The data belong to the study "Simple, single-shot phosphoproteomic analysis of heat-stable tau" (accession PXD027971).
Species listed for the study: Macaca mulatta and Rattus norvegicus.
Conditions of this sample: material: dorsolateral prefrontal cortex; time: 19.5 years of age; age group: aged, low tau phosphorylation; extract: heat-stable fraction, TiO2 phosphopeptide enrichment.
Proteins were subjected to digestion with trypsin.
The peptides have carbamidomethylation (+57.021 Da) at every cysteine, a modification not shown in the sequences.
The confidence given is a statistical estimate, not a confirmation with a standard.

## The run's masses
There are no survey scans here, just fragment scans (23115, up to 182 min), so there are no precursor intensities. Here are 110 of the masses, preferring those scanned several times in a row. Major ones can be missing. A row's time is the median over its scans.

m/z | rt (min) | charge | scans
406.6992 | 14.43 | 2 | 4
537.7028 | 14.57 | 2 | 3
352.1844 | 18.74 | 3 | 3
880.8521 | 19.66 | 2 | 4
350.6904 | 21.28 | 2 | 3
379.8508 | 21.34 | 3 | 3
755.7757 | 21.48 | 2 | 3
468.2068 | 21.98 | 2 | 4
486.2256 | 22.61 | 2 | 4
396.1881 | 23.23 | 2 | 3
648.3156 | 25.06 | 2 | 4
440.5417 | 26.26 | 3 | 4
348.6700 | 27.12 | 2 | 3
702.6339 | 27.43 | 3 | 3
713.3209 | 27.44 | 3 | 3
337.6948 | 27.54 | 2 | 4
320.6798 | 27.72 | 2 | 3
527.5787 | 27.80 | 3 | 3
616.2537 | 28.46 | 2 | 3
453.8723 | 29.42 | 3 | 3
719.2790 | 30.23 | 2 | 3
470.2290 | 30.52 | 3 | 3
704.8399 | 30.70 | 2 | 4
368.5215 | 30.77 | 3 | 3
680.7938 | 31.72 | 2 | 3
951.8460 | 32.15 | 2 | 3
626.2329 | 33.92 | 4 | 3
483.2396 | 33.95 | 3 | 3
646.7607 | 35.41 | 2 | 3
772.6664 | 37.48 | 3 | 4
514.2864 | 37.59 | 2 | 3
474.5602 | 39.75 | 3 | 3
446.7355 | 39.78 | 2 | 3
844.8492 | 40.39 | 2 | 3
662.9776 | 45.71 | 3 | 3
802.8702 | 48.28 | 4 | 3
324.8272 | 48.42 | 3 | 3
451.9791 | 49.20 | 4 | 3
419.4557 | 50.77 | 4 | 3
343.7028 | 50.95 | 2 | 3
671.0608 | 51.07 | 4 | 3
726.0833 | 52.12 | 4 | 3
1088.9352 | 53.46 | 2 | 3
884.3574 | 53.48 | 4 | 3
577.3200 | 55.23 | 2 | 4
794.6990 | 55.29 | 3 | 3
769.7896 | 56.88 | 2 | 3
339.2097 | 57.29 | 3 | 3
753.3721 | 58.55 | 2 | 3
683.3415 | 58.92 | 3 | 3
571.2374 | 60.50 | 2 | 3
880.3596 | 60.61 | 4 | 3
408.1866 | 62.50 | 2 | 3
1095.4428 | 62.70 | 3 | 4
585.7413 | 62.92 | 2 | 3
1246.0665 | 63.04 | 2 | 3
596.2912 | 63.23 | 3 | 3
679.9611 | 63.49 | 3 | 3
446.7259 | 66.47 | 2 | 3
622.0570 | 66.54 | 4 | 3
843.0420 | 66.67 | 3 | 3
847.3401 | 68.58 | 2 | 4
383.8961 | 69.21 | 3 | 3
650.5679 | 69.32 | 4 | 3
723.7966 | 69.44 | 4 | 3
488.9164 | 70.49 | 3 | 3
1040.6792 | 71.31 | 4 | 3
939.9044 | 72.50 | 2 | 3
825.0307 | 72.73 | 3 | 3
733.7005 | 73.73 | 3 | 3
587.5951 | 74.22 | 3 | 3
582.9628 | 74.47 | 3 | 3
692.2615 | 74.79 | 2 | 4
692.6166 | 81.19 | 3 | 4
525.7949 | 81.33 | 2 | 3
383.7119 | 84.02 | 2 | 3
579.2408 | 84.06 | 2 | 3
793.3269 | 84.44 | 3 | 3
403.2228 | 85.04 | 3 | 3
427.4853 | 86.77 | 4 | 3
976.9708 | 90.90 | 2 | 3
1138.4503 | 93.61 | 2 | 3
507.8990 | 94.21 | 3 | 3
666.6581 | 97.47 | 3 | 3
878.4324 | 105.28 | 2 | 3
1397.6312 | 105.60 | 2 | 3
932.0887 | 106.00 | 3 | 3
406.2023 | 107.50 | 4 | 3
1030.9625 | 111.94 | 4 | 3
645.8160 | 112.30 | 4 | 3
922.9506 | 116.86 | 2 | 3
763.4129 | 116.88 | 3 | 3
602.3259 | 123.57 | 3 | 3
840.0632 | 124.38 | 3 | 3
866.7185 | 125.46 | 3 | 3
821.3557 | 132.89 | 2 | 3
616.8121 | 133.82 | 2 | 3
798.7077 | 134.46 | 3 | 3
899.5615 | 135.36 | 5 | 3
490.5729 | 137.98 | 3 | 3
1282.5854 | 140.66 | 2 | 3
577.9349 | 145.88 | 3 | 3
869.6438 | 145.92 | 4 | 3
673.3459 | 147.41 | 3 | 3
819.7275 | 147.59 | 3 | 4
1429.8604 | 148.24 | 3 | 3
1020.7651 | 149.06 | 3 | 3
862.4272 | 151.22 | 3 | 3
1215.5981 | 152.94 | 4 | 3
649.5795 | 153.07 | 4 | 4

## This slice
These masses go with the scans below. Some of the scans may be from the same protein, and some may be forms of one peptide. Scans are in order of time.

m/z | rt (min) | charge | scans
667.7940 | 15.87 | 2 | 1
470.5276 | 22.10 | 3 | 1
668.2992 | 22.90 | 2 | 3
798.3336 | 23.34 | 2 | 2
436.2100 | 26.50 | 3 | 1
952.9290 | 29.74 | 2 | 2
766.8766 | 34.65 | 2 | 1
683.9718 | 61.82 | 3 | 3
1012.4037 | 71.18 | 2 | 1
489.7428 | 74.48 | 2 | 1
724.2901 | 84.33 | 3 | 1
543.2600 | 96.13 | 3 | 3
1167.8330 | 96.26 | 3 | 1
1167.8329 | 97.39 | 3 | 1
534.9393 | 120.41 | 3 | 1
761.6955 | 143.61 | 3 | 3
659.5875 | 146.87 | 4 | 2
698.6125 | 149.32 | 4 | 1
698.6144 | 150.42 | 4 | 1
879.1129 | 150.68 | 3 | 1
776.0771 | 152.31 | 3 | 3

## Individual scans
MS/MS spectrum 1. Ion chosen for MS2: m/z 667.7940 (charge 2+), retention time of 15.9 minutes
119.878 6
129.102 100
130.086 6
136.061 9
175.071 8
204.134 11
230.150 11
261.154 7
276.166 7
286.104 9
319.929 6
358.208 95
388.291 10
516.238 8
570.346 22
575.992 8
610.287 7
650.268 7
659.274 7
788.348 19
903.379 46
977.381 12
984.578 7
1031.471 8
Assignment: DSTKDDNSNPGGK
ID confidence: 0.99
Protein: Secretogranin-3 (EGK_17495, A0A8J8YHC9)
Peaks accounted for:
y2	204.134
y3	261.154
y4	358.208
y8	788.348
y9	903.379
y10	1031.471
y10^2	516.238
y12^2	610.287
b9	977.381
y1-18	129.102
y1-17	130.086
b3-18	286.104
a2	175.071
precursor-17^2	659.274
internal TK	230.150

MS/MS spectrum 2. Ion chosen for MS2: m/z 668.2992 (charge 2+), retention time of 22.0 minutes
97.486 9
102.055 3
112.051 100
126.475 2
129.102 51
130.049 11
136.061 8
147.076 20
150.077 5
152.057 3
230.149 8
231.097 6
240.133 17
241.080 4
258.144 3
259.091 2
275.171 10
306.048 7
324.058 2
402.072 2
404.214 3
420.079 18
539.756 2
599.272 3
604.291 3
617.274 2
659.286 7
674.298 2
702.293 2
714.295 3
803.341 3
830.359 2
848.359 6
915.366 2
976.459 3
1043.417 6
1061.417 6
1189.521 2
Assignment: EETKEDAEEKQ
ID confidence: 0.99
Protein: Ran-specific GTPase-activating protein (RANBP1, A0A1D5RHC9)
Peaks accounted for:
y1	147.076
y2	275.171
y3	404.214
y5	604.291
y7	848.359
y8	976.459
b2	259.091
b5	617.274
b7	803.341
b9	1061.417
b10	1189.521
y1-17	130.049
y2-17	258.144
y6-17	702.293
y7-18	830.359
b2-18	241.080
b5-18	599.272
b6-18	714.295
b8-17	915.366
b9-18	1043.417
a1	102.055
a2	231.097
precursor-18^2	659.286

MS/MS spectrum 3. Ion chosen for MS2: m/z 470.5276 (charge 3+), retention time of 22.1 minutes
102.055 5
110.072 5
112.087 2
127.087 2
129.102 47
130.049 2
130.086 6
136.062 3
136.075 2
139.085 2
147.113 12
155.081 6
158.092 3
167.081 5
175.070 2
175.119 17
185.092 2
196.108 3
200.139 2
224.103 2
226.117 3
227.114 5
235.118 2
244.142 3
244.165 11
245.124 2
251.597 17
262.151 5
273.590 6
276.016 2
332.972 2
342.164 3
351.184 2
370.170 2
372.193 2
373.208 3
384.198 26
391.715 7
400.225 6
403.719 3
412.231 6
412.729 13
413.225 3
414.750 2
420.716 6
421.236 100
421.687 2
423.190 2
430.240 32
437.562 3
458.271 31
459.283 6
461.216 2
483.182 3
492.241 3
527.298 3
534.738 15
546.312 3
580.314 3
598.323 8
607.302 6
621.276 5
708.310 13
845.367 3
Assignment: DKGS[Phospho]PHSETSER
ID confidence: 0.90
Protein: Glutamate receptor (GRIN2A, A0A1D5QE40)
Peaks accounted for:
y1	175.119
y4	492.241
y5	621.276
y6	708.310
y7	845.367
y7^2	423.190
y1-17	158.092
y10-98^2	534.738
b2-18	226.117
b4-98	370.170
imm E	102.055
imm H	110.072
imm R-17	112.087

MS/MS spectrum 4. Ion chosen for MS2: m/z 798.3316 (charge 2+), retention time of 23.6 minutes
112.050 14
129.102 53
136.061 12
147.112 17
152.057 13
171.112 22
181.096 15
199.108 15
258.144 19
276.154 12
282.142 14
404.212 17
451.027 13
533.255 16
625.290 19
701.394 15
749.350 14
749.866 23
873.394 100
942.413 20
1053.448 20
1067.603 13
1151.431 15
Assignment: PTTQQS[Phospho]PQDEQEK
ID confidence: 0.98
Protein: Vacuolar protein sorting-associated protein 35 (VPS35, A0A5F8ADY1)
Peaks accounted for:
y1	147.112
y2	276.154
y3	404.212
y4	533.255
y7	873.394
b2	199.108
y1-18	129.102
y2-18	258.144
y8-98	942.413
y9-17	1151.431
b2-18	181.096
b3-18	282.142
b6-98	625.290
a2	171.112
precursor-98^2	749.350

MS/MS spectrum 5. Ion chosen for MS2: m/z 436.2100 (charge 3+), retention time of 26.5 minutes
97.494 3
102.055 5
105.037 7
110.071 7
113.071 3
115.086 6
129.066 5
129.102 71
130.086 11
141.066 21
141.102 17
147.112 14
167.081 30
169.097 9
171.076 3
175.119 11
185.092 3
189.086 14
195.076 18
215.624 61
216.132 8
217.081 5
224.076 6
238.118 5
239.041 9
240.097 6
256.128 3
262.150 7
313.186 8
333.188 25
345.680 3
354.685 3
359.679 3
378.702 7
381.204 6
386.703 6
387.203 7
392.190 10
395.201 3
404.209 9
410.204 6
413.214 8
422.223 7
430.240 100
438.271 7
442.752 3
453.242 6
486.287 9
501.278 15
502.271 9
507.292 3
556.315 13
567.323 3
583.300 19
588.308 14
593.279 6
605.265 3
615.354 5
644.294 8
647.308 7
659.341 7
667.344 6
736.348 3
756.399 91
Assignment: AS[Phospho]PSKPASAPASR
ID confidence: 0.95
Protein: Microtubule-associated protein (MAP4, F7BEU8)
Peaks accounted for:
y1	175.119
y2	262.150
y3	333.188
y4	430.240
y4^2	215.624
y5	501.278
y6	588.308
y7	659.341
y8	756.399
y8^2	378.702
y9^2	442.752
b2	239.041
y4-17	413.214
b2-98	141.066
b3-98	238.118
b5-98	453.242
b8-98^2	354.685
internal PA-28	141.102
internal PS-18	167.081
internal PA	169.097
internal PS	185.092
internal SK	216.132
internal PAS	256.128
internal PSK	313.186

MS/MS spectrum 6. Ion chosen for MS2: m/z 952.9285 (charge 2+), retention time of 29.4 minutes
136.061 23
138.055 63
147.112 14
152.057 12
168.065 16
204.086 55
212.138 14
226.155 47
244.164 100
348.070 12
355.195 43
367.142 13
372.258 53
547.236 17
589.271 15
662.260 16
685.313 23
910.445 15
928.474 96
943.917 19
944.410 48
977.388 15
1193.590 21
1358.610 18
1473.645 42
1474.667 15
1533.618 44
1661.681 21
Compared with scan 1, the neutral mass is about 570.27 Da heavier. Recurring here: that scan's b9. Shifted by that mass: scan 1's y4 to 928.474 (y9 here), y8 to 1358.610 (y13 here), y9 to 1473.645 (y14 here).
Assignment: DSTKDDNSNPGGKTDEPK
ID confidence: 0.90
Protein: Secretogranin-3 (EGK_17495, A0A8J8YHC9)
Peaks accounted for:
y1	147.112
y2	244.164
y5	589.271
y9	928.474
y13	1358.610
y14	1473.645
b5	547.236
b6	662.260
b9	977.388
b16	1661.681
y2-18	226.155
y3-18	355.195
y9-18	910.445
precursor-18^2	943.917
precursor-17^2	944.410

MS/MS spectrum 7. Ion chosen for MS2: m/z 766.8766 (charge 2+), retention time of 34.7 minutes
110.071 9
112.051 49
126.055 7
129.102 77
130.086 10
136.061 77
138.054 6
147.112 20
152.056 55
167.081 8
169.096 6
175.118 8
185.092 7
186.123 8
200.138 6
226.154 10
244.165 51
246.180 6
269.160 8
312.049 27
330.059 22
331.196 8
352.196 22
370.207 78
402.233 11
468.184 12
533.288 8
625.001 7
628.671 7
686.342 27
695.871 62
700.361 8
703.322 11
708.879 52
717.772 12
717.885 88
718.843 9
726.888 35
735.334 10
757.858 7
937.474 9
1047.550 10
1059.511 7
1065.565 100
Assignment: KGTT[Phospho]PPRSPEASPK
ID confidence: 0.75
Alternatives: KGT[Phospho]TPPRSPEASPK, 0.15
Same sequence; the site is what is uncertain.
Protein: Junctophilin (JPH1, A0A5F8AK43)
Fragments explained for the first candidate:
y1	147.112
y2	244.165
y3	331.196
y4	402.233
y10	1065.565
y10^2	533.288
b2	186.123
b4	468.184
y1-18	129.102
y1-17	130.086
y2-18	226.154
y10-18	1047.550
b2-17	169.096
b3-18	269.160
b4-98	370.207
precursor-98^2	717.885

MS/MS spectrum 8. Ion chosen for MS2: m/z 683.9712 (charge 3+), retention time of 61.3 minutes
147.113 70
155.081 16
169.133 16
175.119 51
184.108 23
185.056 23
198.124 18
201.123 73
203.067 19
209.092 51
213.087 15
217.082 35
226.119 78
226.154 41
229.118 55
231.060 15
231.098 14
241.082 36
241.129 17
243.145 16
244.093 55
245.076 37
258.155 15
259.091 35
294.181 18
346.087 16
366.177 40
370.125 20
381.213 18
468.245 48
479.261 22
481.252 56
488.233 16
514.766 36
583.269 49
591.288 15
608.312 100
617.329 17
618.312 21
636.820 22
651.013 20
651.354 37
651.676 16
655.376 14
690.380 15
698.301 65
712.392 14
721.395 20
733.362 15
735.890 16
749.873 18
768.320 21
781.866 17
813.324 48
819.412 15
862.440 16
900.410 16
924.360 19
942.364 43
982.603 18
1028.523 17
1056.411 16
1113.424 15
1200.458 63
Assignment: NKPGPNIESGNEDDDSSFK
ID confidence: 0.99
Protein: Eukaryotic translation initiation factor 5B (EIF5B, A0A5F7ZUP7)
Peaks accounted for:
y1	147.113
y2	294.181
y3	381.213
y4	468.245
y5	583.269
y6	698.301
y7	813.324
y8	942.364
y9	1056.411
y10	1113.424
y11	1200.458
b2	243.145
b6	608.312
b7	721.395
y8-18	924.360
b2-17	226.119
b6-17	591.288
internal DDD	346.087
internal PGPN	366.177
internal PGPNI	479.261

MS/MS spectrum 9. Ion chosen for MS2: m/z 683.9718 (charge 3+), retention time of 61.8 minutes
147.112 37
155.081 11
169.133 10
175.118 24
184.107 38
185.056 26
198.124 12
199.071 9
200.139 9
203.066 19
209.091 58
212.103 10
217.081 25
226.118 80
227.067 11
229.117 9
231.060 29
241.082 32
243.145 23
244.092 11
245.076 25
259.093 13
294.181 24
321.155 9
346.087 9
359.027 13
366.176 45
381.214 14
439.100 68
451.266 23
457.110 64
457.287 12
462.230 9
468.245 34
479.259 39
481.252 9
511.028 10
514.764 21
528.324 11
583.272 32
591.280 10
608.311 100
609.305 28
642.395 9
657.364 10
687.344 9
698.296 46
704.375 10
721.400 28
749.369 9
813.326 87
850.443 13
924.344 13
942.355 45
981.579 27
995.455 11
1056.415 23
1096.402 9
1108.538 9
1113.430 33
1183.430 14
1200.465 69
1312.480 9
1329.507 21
Same precursor as scan 8. Shared peaks include scan 8's y3, y4, y5, y6, y7, y9, y10 and y11.
Assignment: NKPGPNIESGNEDDDSSFK
ID confidence: 0.99
Protein: Eukaryotic translation initiation factor 5B (EIF5B, A0A5F7ZUP7)
Peaks accounted for:
y1	147.112
y2	294.181
y3	381.214
y4	468.245
y5	583.272
y6	698.296
y7	813.326
y9	1056.415
y10	1113.430
y11	1200.465
y12	1329.507
b2	243.145
b6	608.311
b7	721.400
b8	850.443
b11	1108.538
y10-17	1096.402
y11-17	1183.430
y12-17	1312.480
b2-17	226.118
b7-17	704.375
internal PG	155.081
internal PN-28	184.107
internal DS-18	185.056
internal ES-18	199.071
internal DS	203.066
internal PN	212.103
internal ES	217.081
internal ED-18	227.067
internal DD	231.060
internal NE	244.092
internal ED	245.076
internal DDD	346.087
internal PGPN	366.176
internal PGPNI	479.259

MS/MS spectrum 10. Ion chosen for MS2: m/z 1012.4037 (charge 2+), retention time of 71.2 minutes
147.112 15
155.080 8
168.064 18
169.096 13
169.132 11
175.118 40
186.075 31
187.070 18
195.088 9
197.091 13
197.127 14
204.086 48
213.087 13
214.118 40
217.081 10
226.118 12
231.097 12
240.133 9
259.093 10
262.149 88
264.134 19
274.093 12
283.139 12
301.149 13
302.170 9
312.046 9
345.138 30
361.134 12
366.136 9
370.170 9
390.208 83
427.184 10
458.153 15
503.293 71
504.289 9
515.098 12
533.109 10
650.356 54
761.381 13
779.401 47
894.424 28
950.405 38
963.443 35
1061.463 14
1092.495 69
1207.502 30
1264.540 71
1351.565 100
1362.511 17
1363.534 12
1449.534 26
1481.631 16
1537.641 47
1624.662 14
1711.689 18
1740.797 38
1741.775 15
Assignment: VNSSGESGDES[Phospho]DEFLQSR isolated at M+1
ID confidence: 0.99
Protein: Eukaryotic translation initiation factor 5B (EIF5B, A0A5F7ZUP7)
Peaks accounted for:
y1	175.118
y2	262.149
y3	390.208
y4	503.293
y5	650.356
y6	779.401
y7	894.424
y11	1362.511
y12	1449.534
b2	214.118
b3	301.149
y6-18	761.381
y8-98	963.443
y9-98	1092.495
y10-98	1207.502
y11-98	1264.540
y12-98	1351.565
y14-98	1537.641
y15-98	1624.662
y16-98	1711.689
b2-17	197.091
b3-18	283.139
b4-18	370.170
b5-18	427.184
internal GE	187.070
internal ES	217.081
internal SSGE	361.134

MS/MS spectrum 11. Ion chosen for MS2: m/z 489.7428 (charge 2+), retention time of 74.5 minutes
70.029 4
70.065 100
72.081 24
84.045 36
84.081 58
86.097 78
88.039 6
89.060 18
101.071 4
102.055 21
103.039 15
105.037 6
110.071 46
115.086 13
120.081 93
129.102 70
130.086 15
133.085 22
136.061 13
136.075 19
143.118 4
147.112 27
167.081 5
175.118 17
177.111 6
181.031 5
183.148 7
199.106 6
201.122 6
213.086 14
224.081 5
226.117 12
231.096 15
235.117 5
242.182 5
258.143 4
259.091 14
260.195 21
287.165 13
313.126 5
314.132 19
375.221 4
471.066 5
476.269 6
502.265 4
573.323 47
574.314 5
Assignment: EEFPTDLK
ID confidence: 0.99
Protein: Beta-synuclein (EGK_17180, A0A8J8Y699)
Peaks accounted for:
y1	147.112
y2	260.195
y3	375.221
y4	476.269
y5	573.323
y5^2	287.165
b2	259.091
y1-18	129.102
y1-17	130.086
a1	102.055
a2	231.096
internal PT	199.106
internal PTD	314.132
imm P	70.065
imm E-18	84.045
imm K-17	84.081
imm L/I	86.097
imm D	88.039
imm F	120.081

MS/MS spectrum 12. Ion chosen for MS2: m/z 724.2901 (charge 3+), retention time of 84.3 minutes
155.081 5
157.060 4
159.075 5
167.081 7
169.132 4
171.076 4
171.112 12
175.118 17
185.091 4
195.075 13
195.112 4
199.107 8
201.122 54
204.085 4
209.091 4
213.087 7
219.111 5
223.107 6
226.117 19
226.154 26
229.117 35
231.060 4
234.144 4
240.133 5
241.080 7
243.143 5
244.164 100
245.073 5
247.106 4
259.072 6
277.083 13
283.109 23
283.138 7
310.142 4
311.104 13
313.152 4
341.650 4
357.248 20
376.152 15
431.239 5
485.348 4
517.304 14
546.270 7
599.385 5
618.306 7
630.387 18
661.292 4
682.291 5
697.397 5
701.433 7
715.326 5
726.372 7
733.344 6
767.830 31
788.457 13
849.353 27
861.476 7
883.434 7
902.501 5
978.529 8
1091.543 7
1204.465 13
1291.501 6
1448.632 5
Assignment: VEM[Oxidation]YS[Phospho]GSDDDDDFNKLPK
ID confidence: 0.65
Alternatives: VEM[Oxidation]YSGS[Phospho]DDDDDFNKLPK, 0.35
Same sequence; the site is what is uncertain.
Protein: Eukaryotic translation initiation factor 5B (EIF5B, A0A5F7ZUP7)
Fragments explained for the first candidate:
y2	244.164
y3	357.248
y4	485.348
y5	599.385
y7	861.476
y7^2	431.239
y9	1091.543
y9^2	546.270
y11^2	661.292
b2	229.117
b3	376.152
y2-18	226.154
y14-98^2	767.830
y15-98^2	849.353
a2	201.122
internal DD	231.060
internal NK	243.143
internal EM[Oxidation]-18	259.072
internal EM[Oxidation]	277.083
internal M[Oxidation]Y-28	283.109
internal M[Oxidation]Y	311.104

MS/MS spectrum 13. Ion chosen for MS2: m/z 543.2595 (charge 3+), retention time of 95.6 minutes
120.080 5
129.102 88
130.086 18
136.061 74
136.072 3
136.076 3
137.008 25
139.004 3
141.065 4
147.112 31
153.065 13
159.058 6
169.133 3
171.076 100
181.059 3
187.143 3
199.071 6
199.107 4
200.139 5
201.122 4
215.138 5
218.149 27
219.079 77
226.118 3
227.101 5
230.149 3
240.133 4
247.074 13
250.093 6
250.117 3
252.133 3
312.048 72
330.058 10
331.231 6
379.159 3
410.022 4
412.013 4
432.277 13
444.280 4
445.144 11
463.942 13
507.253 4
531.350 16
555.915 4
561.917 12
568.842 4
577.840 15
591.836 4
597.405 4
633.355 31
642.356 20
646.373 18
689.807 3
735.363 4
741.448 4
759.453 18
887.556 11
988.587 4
Assignment: DMES[Phospho]PTKLDVTLAK
ID confidence: 0.98
Protein: Microtubule-associated protein (MAP4, F7BEU8)
Peaks accounted for:
y1	147.112
y2	218.149
y3	331.231
y4	432.277
y5	531.350
y6	646.373
y7	759.453
y8	887.556
y8^2	444.280
y9	988.587
b2	247.074
y1-18	129.102
y1-17	130.086
y2-18	200.139
y2-17	201.122
y7-18	741.448
y11-98^2	577.840
y12-98^2	642.356
b4-98	445.144
a2	219.079

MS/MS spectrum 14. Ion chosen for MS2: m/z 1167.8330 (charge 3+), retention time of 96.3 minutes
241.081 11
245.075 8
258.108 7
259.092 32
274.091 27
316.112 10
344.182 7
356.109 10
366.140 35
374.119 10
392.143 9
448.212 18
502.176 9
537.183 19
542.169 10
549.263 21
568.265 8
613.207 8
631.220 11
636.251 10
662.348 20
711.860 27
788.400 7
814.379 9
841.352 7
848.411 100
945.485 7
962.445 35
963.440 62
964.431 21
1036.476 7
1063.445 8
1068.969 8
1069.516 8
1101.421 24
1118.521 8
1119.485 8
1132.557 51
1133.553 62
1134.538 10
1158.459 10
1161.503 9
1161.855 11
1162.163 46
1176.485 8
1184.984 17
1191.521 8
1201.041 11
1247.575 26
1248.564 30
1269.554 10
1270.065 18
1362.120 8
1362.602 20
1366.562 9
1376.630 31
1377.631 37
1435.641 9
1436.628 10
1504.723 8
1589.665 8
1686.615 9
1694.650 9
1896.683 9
Assignment: GHCES[Phospho]PASHQPSALENNTKQDVAWT[Phospho]HAGRR
ID confidence: 0.40
Alternatives: GHCESPASHQPS[Phospho]ALENNTKQDVAWT[Phospho]HAGRR, 0.10
Same sequence; the site is what is uncertain.
Protein: RCG35555 (rCG_35555, A6HD27, Rattus norvegicus), if the peptide is right
Fragments explained for the first candidate:
y7	963.440
y9	1133.553
y10	1248.564
y11	1376.630
y12	1504.723
y24^2	1377.631
b19^2	1063.445
b21^2	1184.984
b21-17^2	1176.485
precursor-17^3	1162.163

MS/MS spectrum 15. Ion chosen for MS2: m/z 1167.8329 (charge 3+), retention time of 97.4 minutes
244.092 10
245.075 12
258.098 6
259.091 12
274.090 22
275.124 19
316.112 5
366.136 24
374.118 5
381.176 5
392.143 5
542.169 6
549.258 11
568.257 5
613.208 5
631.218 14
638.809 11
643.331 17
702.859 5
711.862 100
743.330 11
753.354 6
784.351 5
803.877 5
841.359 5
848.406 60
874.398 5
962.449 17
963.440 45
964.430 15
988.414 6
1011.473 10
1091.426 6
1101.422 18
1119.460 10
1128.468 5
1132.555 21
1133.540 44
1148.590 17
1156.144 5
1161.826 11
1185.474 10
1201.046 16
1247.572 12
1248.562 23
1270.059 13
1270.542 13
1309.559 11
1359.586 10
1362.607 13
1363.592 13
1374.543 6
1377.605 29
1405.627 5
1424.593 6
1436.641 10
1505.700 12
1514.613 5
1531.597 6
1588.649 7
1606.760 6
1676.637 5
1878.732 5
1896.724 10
Assignment: GHCESPASHQPS[Phospho]ALENNTKQDVAWT[Phospho]HAGRR
ID confidence: 0.25
Alternatives: GHCES[Phospho]PASHQPSALENNTKQDVAWT[Phospho]HAGRR, 0.10; GHCESPASHQPSALENNT[Phospho]KQDVAWT[Phospho]HAGRR, 0.10
Same sequence; the site is what is uncertain.
Protein: RCG35555 (rCG_35555, A6HD27, Rattus norvegicus), if the peptide is right
Fragments explained for the first candidate:
y7	963.440
y9	1133.540
y10	1248.562
b10	1091.426
b17	1896.724
b23^2	1270.059
y11-17	1359.586
b17-18	1878.732
precursor-18^3	1161.826

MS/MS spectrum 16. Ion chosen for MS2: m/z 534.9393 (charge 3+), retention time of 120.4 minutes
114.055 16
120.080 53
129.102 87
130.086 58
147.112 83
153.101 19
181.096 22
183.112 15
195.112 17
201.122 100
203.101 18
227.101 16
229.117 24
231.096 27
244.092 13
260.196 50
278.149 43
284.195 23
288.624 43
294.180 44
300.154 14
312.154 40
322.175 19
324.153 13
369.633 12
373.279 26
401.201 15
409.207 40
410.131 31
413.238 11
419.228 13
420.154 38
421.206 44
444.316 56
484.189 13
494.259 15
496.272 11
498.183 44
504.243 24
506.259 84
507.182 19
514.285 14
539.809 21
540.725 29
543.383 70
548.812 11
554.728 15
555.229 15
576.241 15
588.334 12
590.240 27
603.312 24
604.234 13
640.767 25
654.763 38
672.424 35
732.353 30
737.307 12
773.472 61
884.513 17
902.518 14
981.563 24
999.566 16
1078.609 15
Assignment: DLT[Phospho]PPPETEVALIK
ID confidence: 0.99
Protein: Microtubule-associated protein (MAP4, F7BEU8)
Peaks accounted for:
y1	147.112
y2	260.196
y3	373.279
y4	444.316
y5	543.383
y6	672.424
y7	773.472
y8	902.518
y9	999.566
y10^2	548.812
b2	229.117
b3	410.131
b4	507.182
b5	604.234
y1-18	129.102
y1-17	130.086
y9-18	981.563
y10-18	1078.609
y10-18^2	539.809
y11-18^2	588.334
b3-98	312.154
b4-98	409.207
b5-98	506.259
b6-98	603.312
b7-98	732.353
a2	201.122
a5	576.241
internal PP	195.112
internal ET-28	203.101
internal PE	227.101
internal ET	231.096
internal VAL	284.195
internal EVA	300.154
internal PPE	324.153
internal TEVA	401.201
internal EVAL	413.238
internal PPPE	421.206

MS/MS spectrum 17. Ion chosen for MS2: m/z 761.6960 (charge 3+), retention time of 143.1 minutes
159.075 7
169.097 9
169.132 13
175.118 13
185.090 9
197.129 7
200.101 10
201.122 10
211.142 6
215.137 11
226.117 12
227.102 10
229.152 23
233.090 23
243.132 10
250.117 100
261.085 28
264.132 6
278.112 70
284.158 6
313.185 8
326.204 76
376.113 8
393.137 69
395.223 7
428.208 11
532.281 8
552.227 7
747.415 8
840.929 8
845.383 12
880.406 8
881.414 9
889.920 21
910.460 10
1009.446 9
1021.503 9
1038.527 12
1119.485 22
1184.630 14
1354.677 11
Assignment: NYDIGAALDTIQYSKHS[Phospho]PPL
ID confidence: 0.80
Alternatives: NYDIGAALDTIQYS[Phospho]KHSPPL, 0.10
Same sequence; the site is what is uncertain.
Protein: Sequestosome-1 (EGK_17232, G7MUJ2)
Fragments explained for the first candidate:
y2	229.152
y3	326.204
y7	845.383
b2	278.112
b3	393.137
y2-18	211.142
y4-98	395.223
y5-98	532.281
y7-98	747.415
y9-98	1038.527
y9-17	1119.485
b2-17	261.085
b3-17	376.113
a2	250.117
internal TI-18	197.129
internal GAA	200.101
internal TI	215.137
internal IGAA	313.185

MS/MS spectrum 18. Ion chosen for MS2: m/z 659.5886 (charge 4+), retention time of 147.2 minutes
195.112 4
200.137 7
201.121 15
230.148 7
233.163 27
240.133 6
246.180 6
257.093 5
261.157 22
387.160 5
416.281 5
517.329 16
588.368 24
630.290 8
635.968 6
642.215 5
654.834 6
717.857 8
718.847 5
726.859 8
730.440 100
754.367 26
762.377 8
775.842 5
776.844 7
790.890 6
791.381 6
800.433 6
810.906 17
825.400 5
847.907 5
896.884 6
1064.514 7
Assignment: TKEQAS[Phospho]HLGGAVFSGAGNIAAATGLVK
ID confidence: 0.85
Protein: Beta-synuclein (EGK_17180, A0A8J8Y699)
Peaks accounted for:
y2	246.180
y4	416.281
y5	517.329
y6	588.368
y8	730.440
b2	230.148
b12^2	630.290
b15^2	775.842
b18^2	896.884
b19^3	635.968
y4-17^2	200.137
b13-98^2	654.834
b15-98^2	726.859
b16-98^2	762.377
b17-98^2	790.890
b18-98^2	847.907

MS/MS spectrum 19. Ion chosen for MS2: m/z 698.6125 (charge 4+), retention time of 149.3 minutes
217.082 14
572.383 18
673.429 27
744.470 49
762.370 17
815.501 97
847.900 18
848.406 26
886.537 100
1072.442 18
Assignment: TKEQAS[Phospho]HLGGAVFSGAGNIAAATGLVKR
ID confidence: 0.40
Alternatives: TKEQASHLGGAVFS[Phospho]GAGNIAAATGLVKR, 0.30; T[Phospho]KEQASHLGGAVFSGAGNIAAATGLVKR, 0.20
Same sequence; the site is what is uncertain.
Protein: Beta-synuclein (EGK_17180, A0A8J8Y699)
Fragments explained for the first candidate:
y5	572.383
y6	673.429
y7	744.470
y8	815.501
y9	886.537
b10-17	1072.442
b16-98^2	762.370
b18-98^2	847.900
b18-98^2+i	848.406

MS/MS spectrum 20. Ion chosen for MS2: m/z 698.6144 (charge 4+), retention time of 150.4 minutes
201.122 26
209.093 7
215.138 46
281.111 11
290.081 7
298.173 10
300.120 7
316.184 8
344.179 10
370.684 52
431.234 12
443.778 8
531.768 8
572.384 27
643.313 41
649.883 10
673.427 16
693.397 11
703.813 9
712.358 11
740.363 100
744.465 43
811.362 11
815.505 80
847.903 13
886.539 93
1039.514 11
Compared with scan 18, the neutral mass is about 156.10 Da heavier. Moved by the same mass: scan 18's y4 to 572.384 (y5 here), y5 to 673.427 (y6 here), y6 to 744.465 (y7 here), y8 to 886.539 (y9 here).
Assignment: TKEQAS[Phospho]HLGGAVFSGAGNIAAATGLVKR
ID confidence: 0.55
Alternatives: T[Phospho]KEQASHLGGAVFSGAGNIAAATGLVKR, 0.30; TKEQASHLGGAVFS[Phospho]GAGNIAAATGLVKR, 0.05
Same sequence; the site is what is uncertain.
Protein: Beta-synuclein (EGK_17180, A0A8J8Y699)
Fragments explained for the first candidate:
y5	572.384
y6	673.427
y7	744.465
y8	815.505
y9	886.539
y9^2	443.778
y14^2	649.883
y15^2	693.397
b13^2	703.813
b16^2	811.362
b11-98^2	531.768
b18-98^2	847.903

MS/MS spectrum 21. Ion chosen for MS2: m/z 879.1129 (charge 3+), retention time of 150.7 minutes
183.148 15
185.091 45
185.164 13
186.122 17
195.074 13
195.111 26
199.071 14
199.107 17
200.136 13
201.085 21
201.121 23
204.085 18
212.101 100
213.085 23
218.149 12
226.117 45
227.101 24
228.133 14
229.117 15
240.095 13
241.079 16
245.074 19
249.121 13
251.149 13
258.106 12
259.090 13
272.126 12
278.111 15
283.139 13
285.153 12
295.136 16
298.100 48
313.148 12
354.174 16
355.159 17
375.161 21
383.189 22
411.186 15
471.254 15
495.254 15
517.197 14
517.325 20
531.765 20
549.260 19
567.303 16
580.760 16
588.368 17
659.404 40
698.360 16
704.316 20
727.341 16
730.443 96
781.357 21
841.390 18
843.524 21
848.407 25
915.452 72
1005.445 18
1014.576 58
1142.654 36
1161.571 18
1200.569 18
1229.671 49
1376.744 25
Same neutral mass as scan 18, in a different charge state, but 4 min later. A modification may sit on another residue here, which would move the fragments between the two sites. Shared peaks include scan 18's y5, y6 and y8.
Assignment: T[Phospho]KEQASHLGGAVFSGAGNIAAATGLVK
ID confidence: 0.80
Alternatives: TKEQAS[Phospho]HLGGAVFSGAGNIAAATGLVK, 0.05
Same sequence; the site is what is uncertain.
Protein: Beta-synuclein (EGK_17180, A0A8J8Y699)
Fragments explained for the first candidate:
y5	517.325
y6	588.368
y7	659.404
y8	730.443
y9	843.524
y11	1014.576
y13	1142.654
y14	1229.671
y15	1376.744
b11^2	580.760
y4-17^2	200.136
b11-98^2	531.765
b12-98	1161.571
b14-98^2	698.360
internal LGG	228.133
internal GNI	285.153

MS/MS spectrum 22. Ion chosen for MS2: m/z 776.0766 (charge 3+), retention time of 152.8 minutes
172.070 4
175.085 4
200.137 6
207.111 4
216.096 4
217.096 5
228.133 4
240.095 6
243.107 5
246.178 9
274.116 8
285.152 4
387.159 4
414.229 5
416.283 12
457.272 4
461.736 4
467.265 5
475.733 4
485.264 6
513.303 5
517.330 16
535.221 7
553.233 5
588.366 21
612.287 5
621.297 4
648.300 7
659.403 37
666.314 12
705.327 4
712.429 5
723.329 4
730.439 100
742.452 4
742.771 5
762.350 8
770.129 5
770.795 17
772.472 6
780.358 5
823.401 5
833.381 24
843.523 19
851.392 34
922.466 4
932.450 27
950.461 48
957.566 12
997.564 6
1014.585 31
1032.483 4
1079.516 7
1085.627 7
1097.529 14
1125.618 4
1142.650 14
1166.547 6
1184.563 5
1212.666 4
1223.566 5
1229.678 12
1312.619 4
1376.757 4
Compared with scan 18, the neutral mass is about 309.12 Da lighter. Shared peaks include scan 18's y2, y4, y5, y6 and y8. Shifted by that mass, divided by the ion's charge: scan 18's b12^2 to 475.733 (b10^2 here), b15^2 to 621.297 (b13^2 here).
Assignment: EQASHLGGAVFSGAGNIAAATGLVK
ID confidence: 0.99
Protein: Beta-synuclein (EGK_17180, A0A8J8Y699)
Peaks accounted for:
y2	246.178
y4	416.283
y5	517.330
y6	588.366
y7	659.403
y8	730.439
y9	843.523
y10	957.566
y11	1014.585
y12	1085.627
y13	1142.650
y14	1229.678
y15	1376.757
b5	553.233
b6	666.314
b7	723.329
b8	780.358
b9	851.392
b10	950.461
b10^2	475.733
b11	1097.529
b12	1184.563
b13^2	621.297
b14	1312.619
y8-18	712.429
y11-17	997.564
y13-17	1125.618
b2-18	240.095
b5-18	535.221
b6-18	648.300
b7-18	705.327
b8-18	762.350
b9-18	833.381
b10-18	932.450
b11-18	1079.516
b12-18	1166.547
b13-18	1223.566
b13-18^2	612.287
a9	823.401
a10	922.466
internal GN	172.070
internal NI-28	200.137
internal SGA	216.096
internal NI	228.133
internal AGN	243.107
internal GNI	285.152

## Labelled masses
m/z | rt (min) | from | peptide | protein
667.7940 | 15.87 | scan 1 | DSTKDDNSNPGGK | Secretogranin-3 (A0A8J8YHC9)
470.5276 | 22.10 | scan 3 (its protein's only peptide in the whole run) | DKGS[Phospho]PHSETSER | GRIN2A (rests on one peptide)
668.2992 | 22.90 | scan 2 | EETKEDAEEKQ | RANBP1
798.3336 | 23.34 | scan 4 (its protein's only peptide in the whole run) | PTTQQS[Phospho]PQDEQEK | VPS35 (rests on one peptide)
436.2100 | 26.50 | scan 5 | AS[Phospho]PSKPASAPASR | MAP4
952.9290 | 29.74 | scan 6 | DSTKDDNSNPGGKTDEPK | Secretogranin-3 (A0A8J8YHC9)
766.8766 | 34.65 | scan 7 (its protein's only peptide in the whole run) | KGTT[Phospho]PPRSPEASPK (site uncertain) | JPH1 (rests on one peptide)
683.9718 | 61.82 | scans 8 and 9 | NKPGPNIESGNEDDDSSFK | EIF5B
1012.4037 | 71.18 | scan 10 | VNSSGESGDES[Phospho]DEFLQSR isolated at M+1 | EIF5B
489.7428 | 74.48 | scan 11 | EEFPTDLK | Beta-synuclein (A0A8J8Y699)
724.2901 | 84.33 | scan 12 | VEM[Oxidation]YS[Phospho]GSDDDDDFNKLPK (site uncertain) | EIF5B
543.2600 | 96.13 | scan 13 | DMES[Phospho]PTKLDVTLAK | MAP4
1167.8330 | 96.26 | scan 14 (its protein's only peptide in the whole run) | GHCES[Phospho]PASHQPSALENNTKQDVAWT[Phospho]HAGRR (only a guess) | RCG35555 (A6HD27), if the peptide is right (rests on one peptide)
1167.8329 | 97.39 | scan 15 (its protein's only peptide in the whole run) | GHCESPASHQPS[Phospho]ALENNTKQDVAWT[Phospho]HAGRR (only a guess) | RCG35555 (A6HD27), if the peptide is right (rests on one peptide)
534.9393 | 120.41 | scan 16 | DLT[Phospho]PPPETEVALIK | MAP4
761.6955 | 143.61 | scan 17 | NYDIGAALDTIQYSKHS[Phospho]PPL (site uncertain) | Sequestosome-1 (G7MUJ2)
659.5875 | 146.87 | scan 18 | TKEQAS[Phospho]HLGGAVFSGAGNIAAATGLVK | Beta-synuclein (A0A8J8Y699)
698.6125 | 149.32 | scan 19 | TKEQAS[Phospho]HLGGAVFSGAGNIAAATGLVKR (site uncertain) | Beta-synuclein (A0A8J8Y699)
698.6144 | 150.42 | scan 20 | TKEQAS[Phospho]HLGGAVFSGAGNIAAATGLVKR (site uncertain) | Beta-synuclein (A0A8J8Y699)
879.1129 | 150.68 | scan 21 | T[Phospho]KEQASHLGGAVFSGAGNIAAATGLVK (site uncertain) | Beta-synuclein (A0A8J8Y699)
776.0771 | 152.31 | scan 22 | EQASHLGGAVFSGAGNIAAATGLVK | Beta-synuclein (A0A8J8Y699)

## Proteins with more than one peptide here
- Scans 1 and 6: 2 peptides of Secretogranin-3 (EGK_17495, A0A8J8YHC9). These scans cover residues 385-402 of its 468 residues.
- Scans 5, 13 and 16: 3 peptides of Microtubule-associated protein (MAP4, F7BEU8). These scans cover residues 286-299, 502-515 and 1914-1926 of its 2279 residues.
- Scans 8, 9, 10 and 12: 3 peptides of Eukaryotic translation initiation factor 5B (EIF5B, A0A5F7ZUP7). These scans cover residues 131-148, 180-197 and 206-224 of its 1221 residues.
- Scans 11, 18, 19, 20, 21 and 22: 4 peptides of Beta-synuclein (EGK_17180, A0A8J8Y699). These scans cover residues 59-94 of its 134 residues.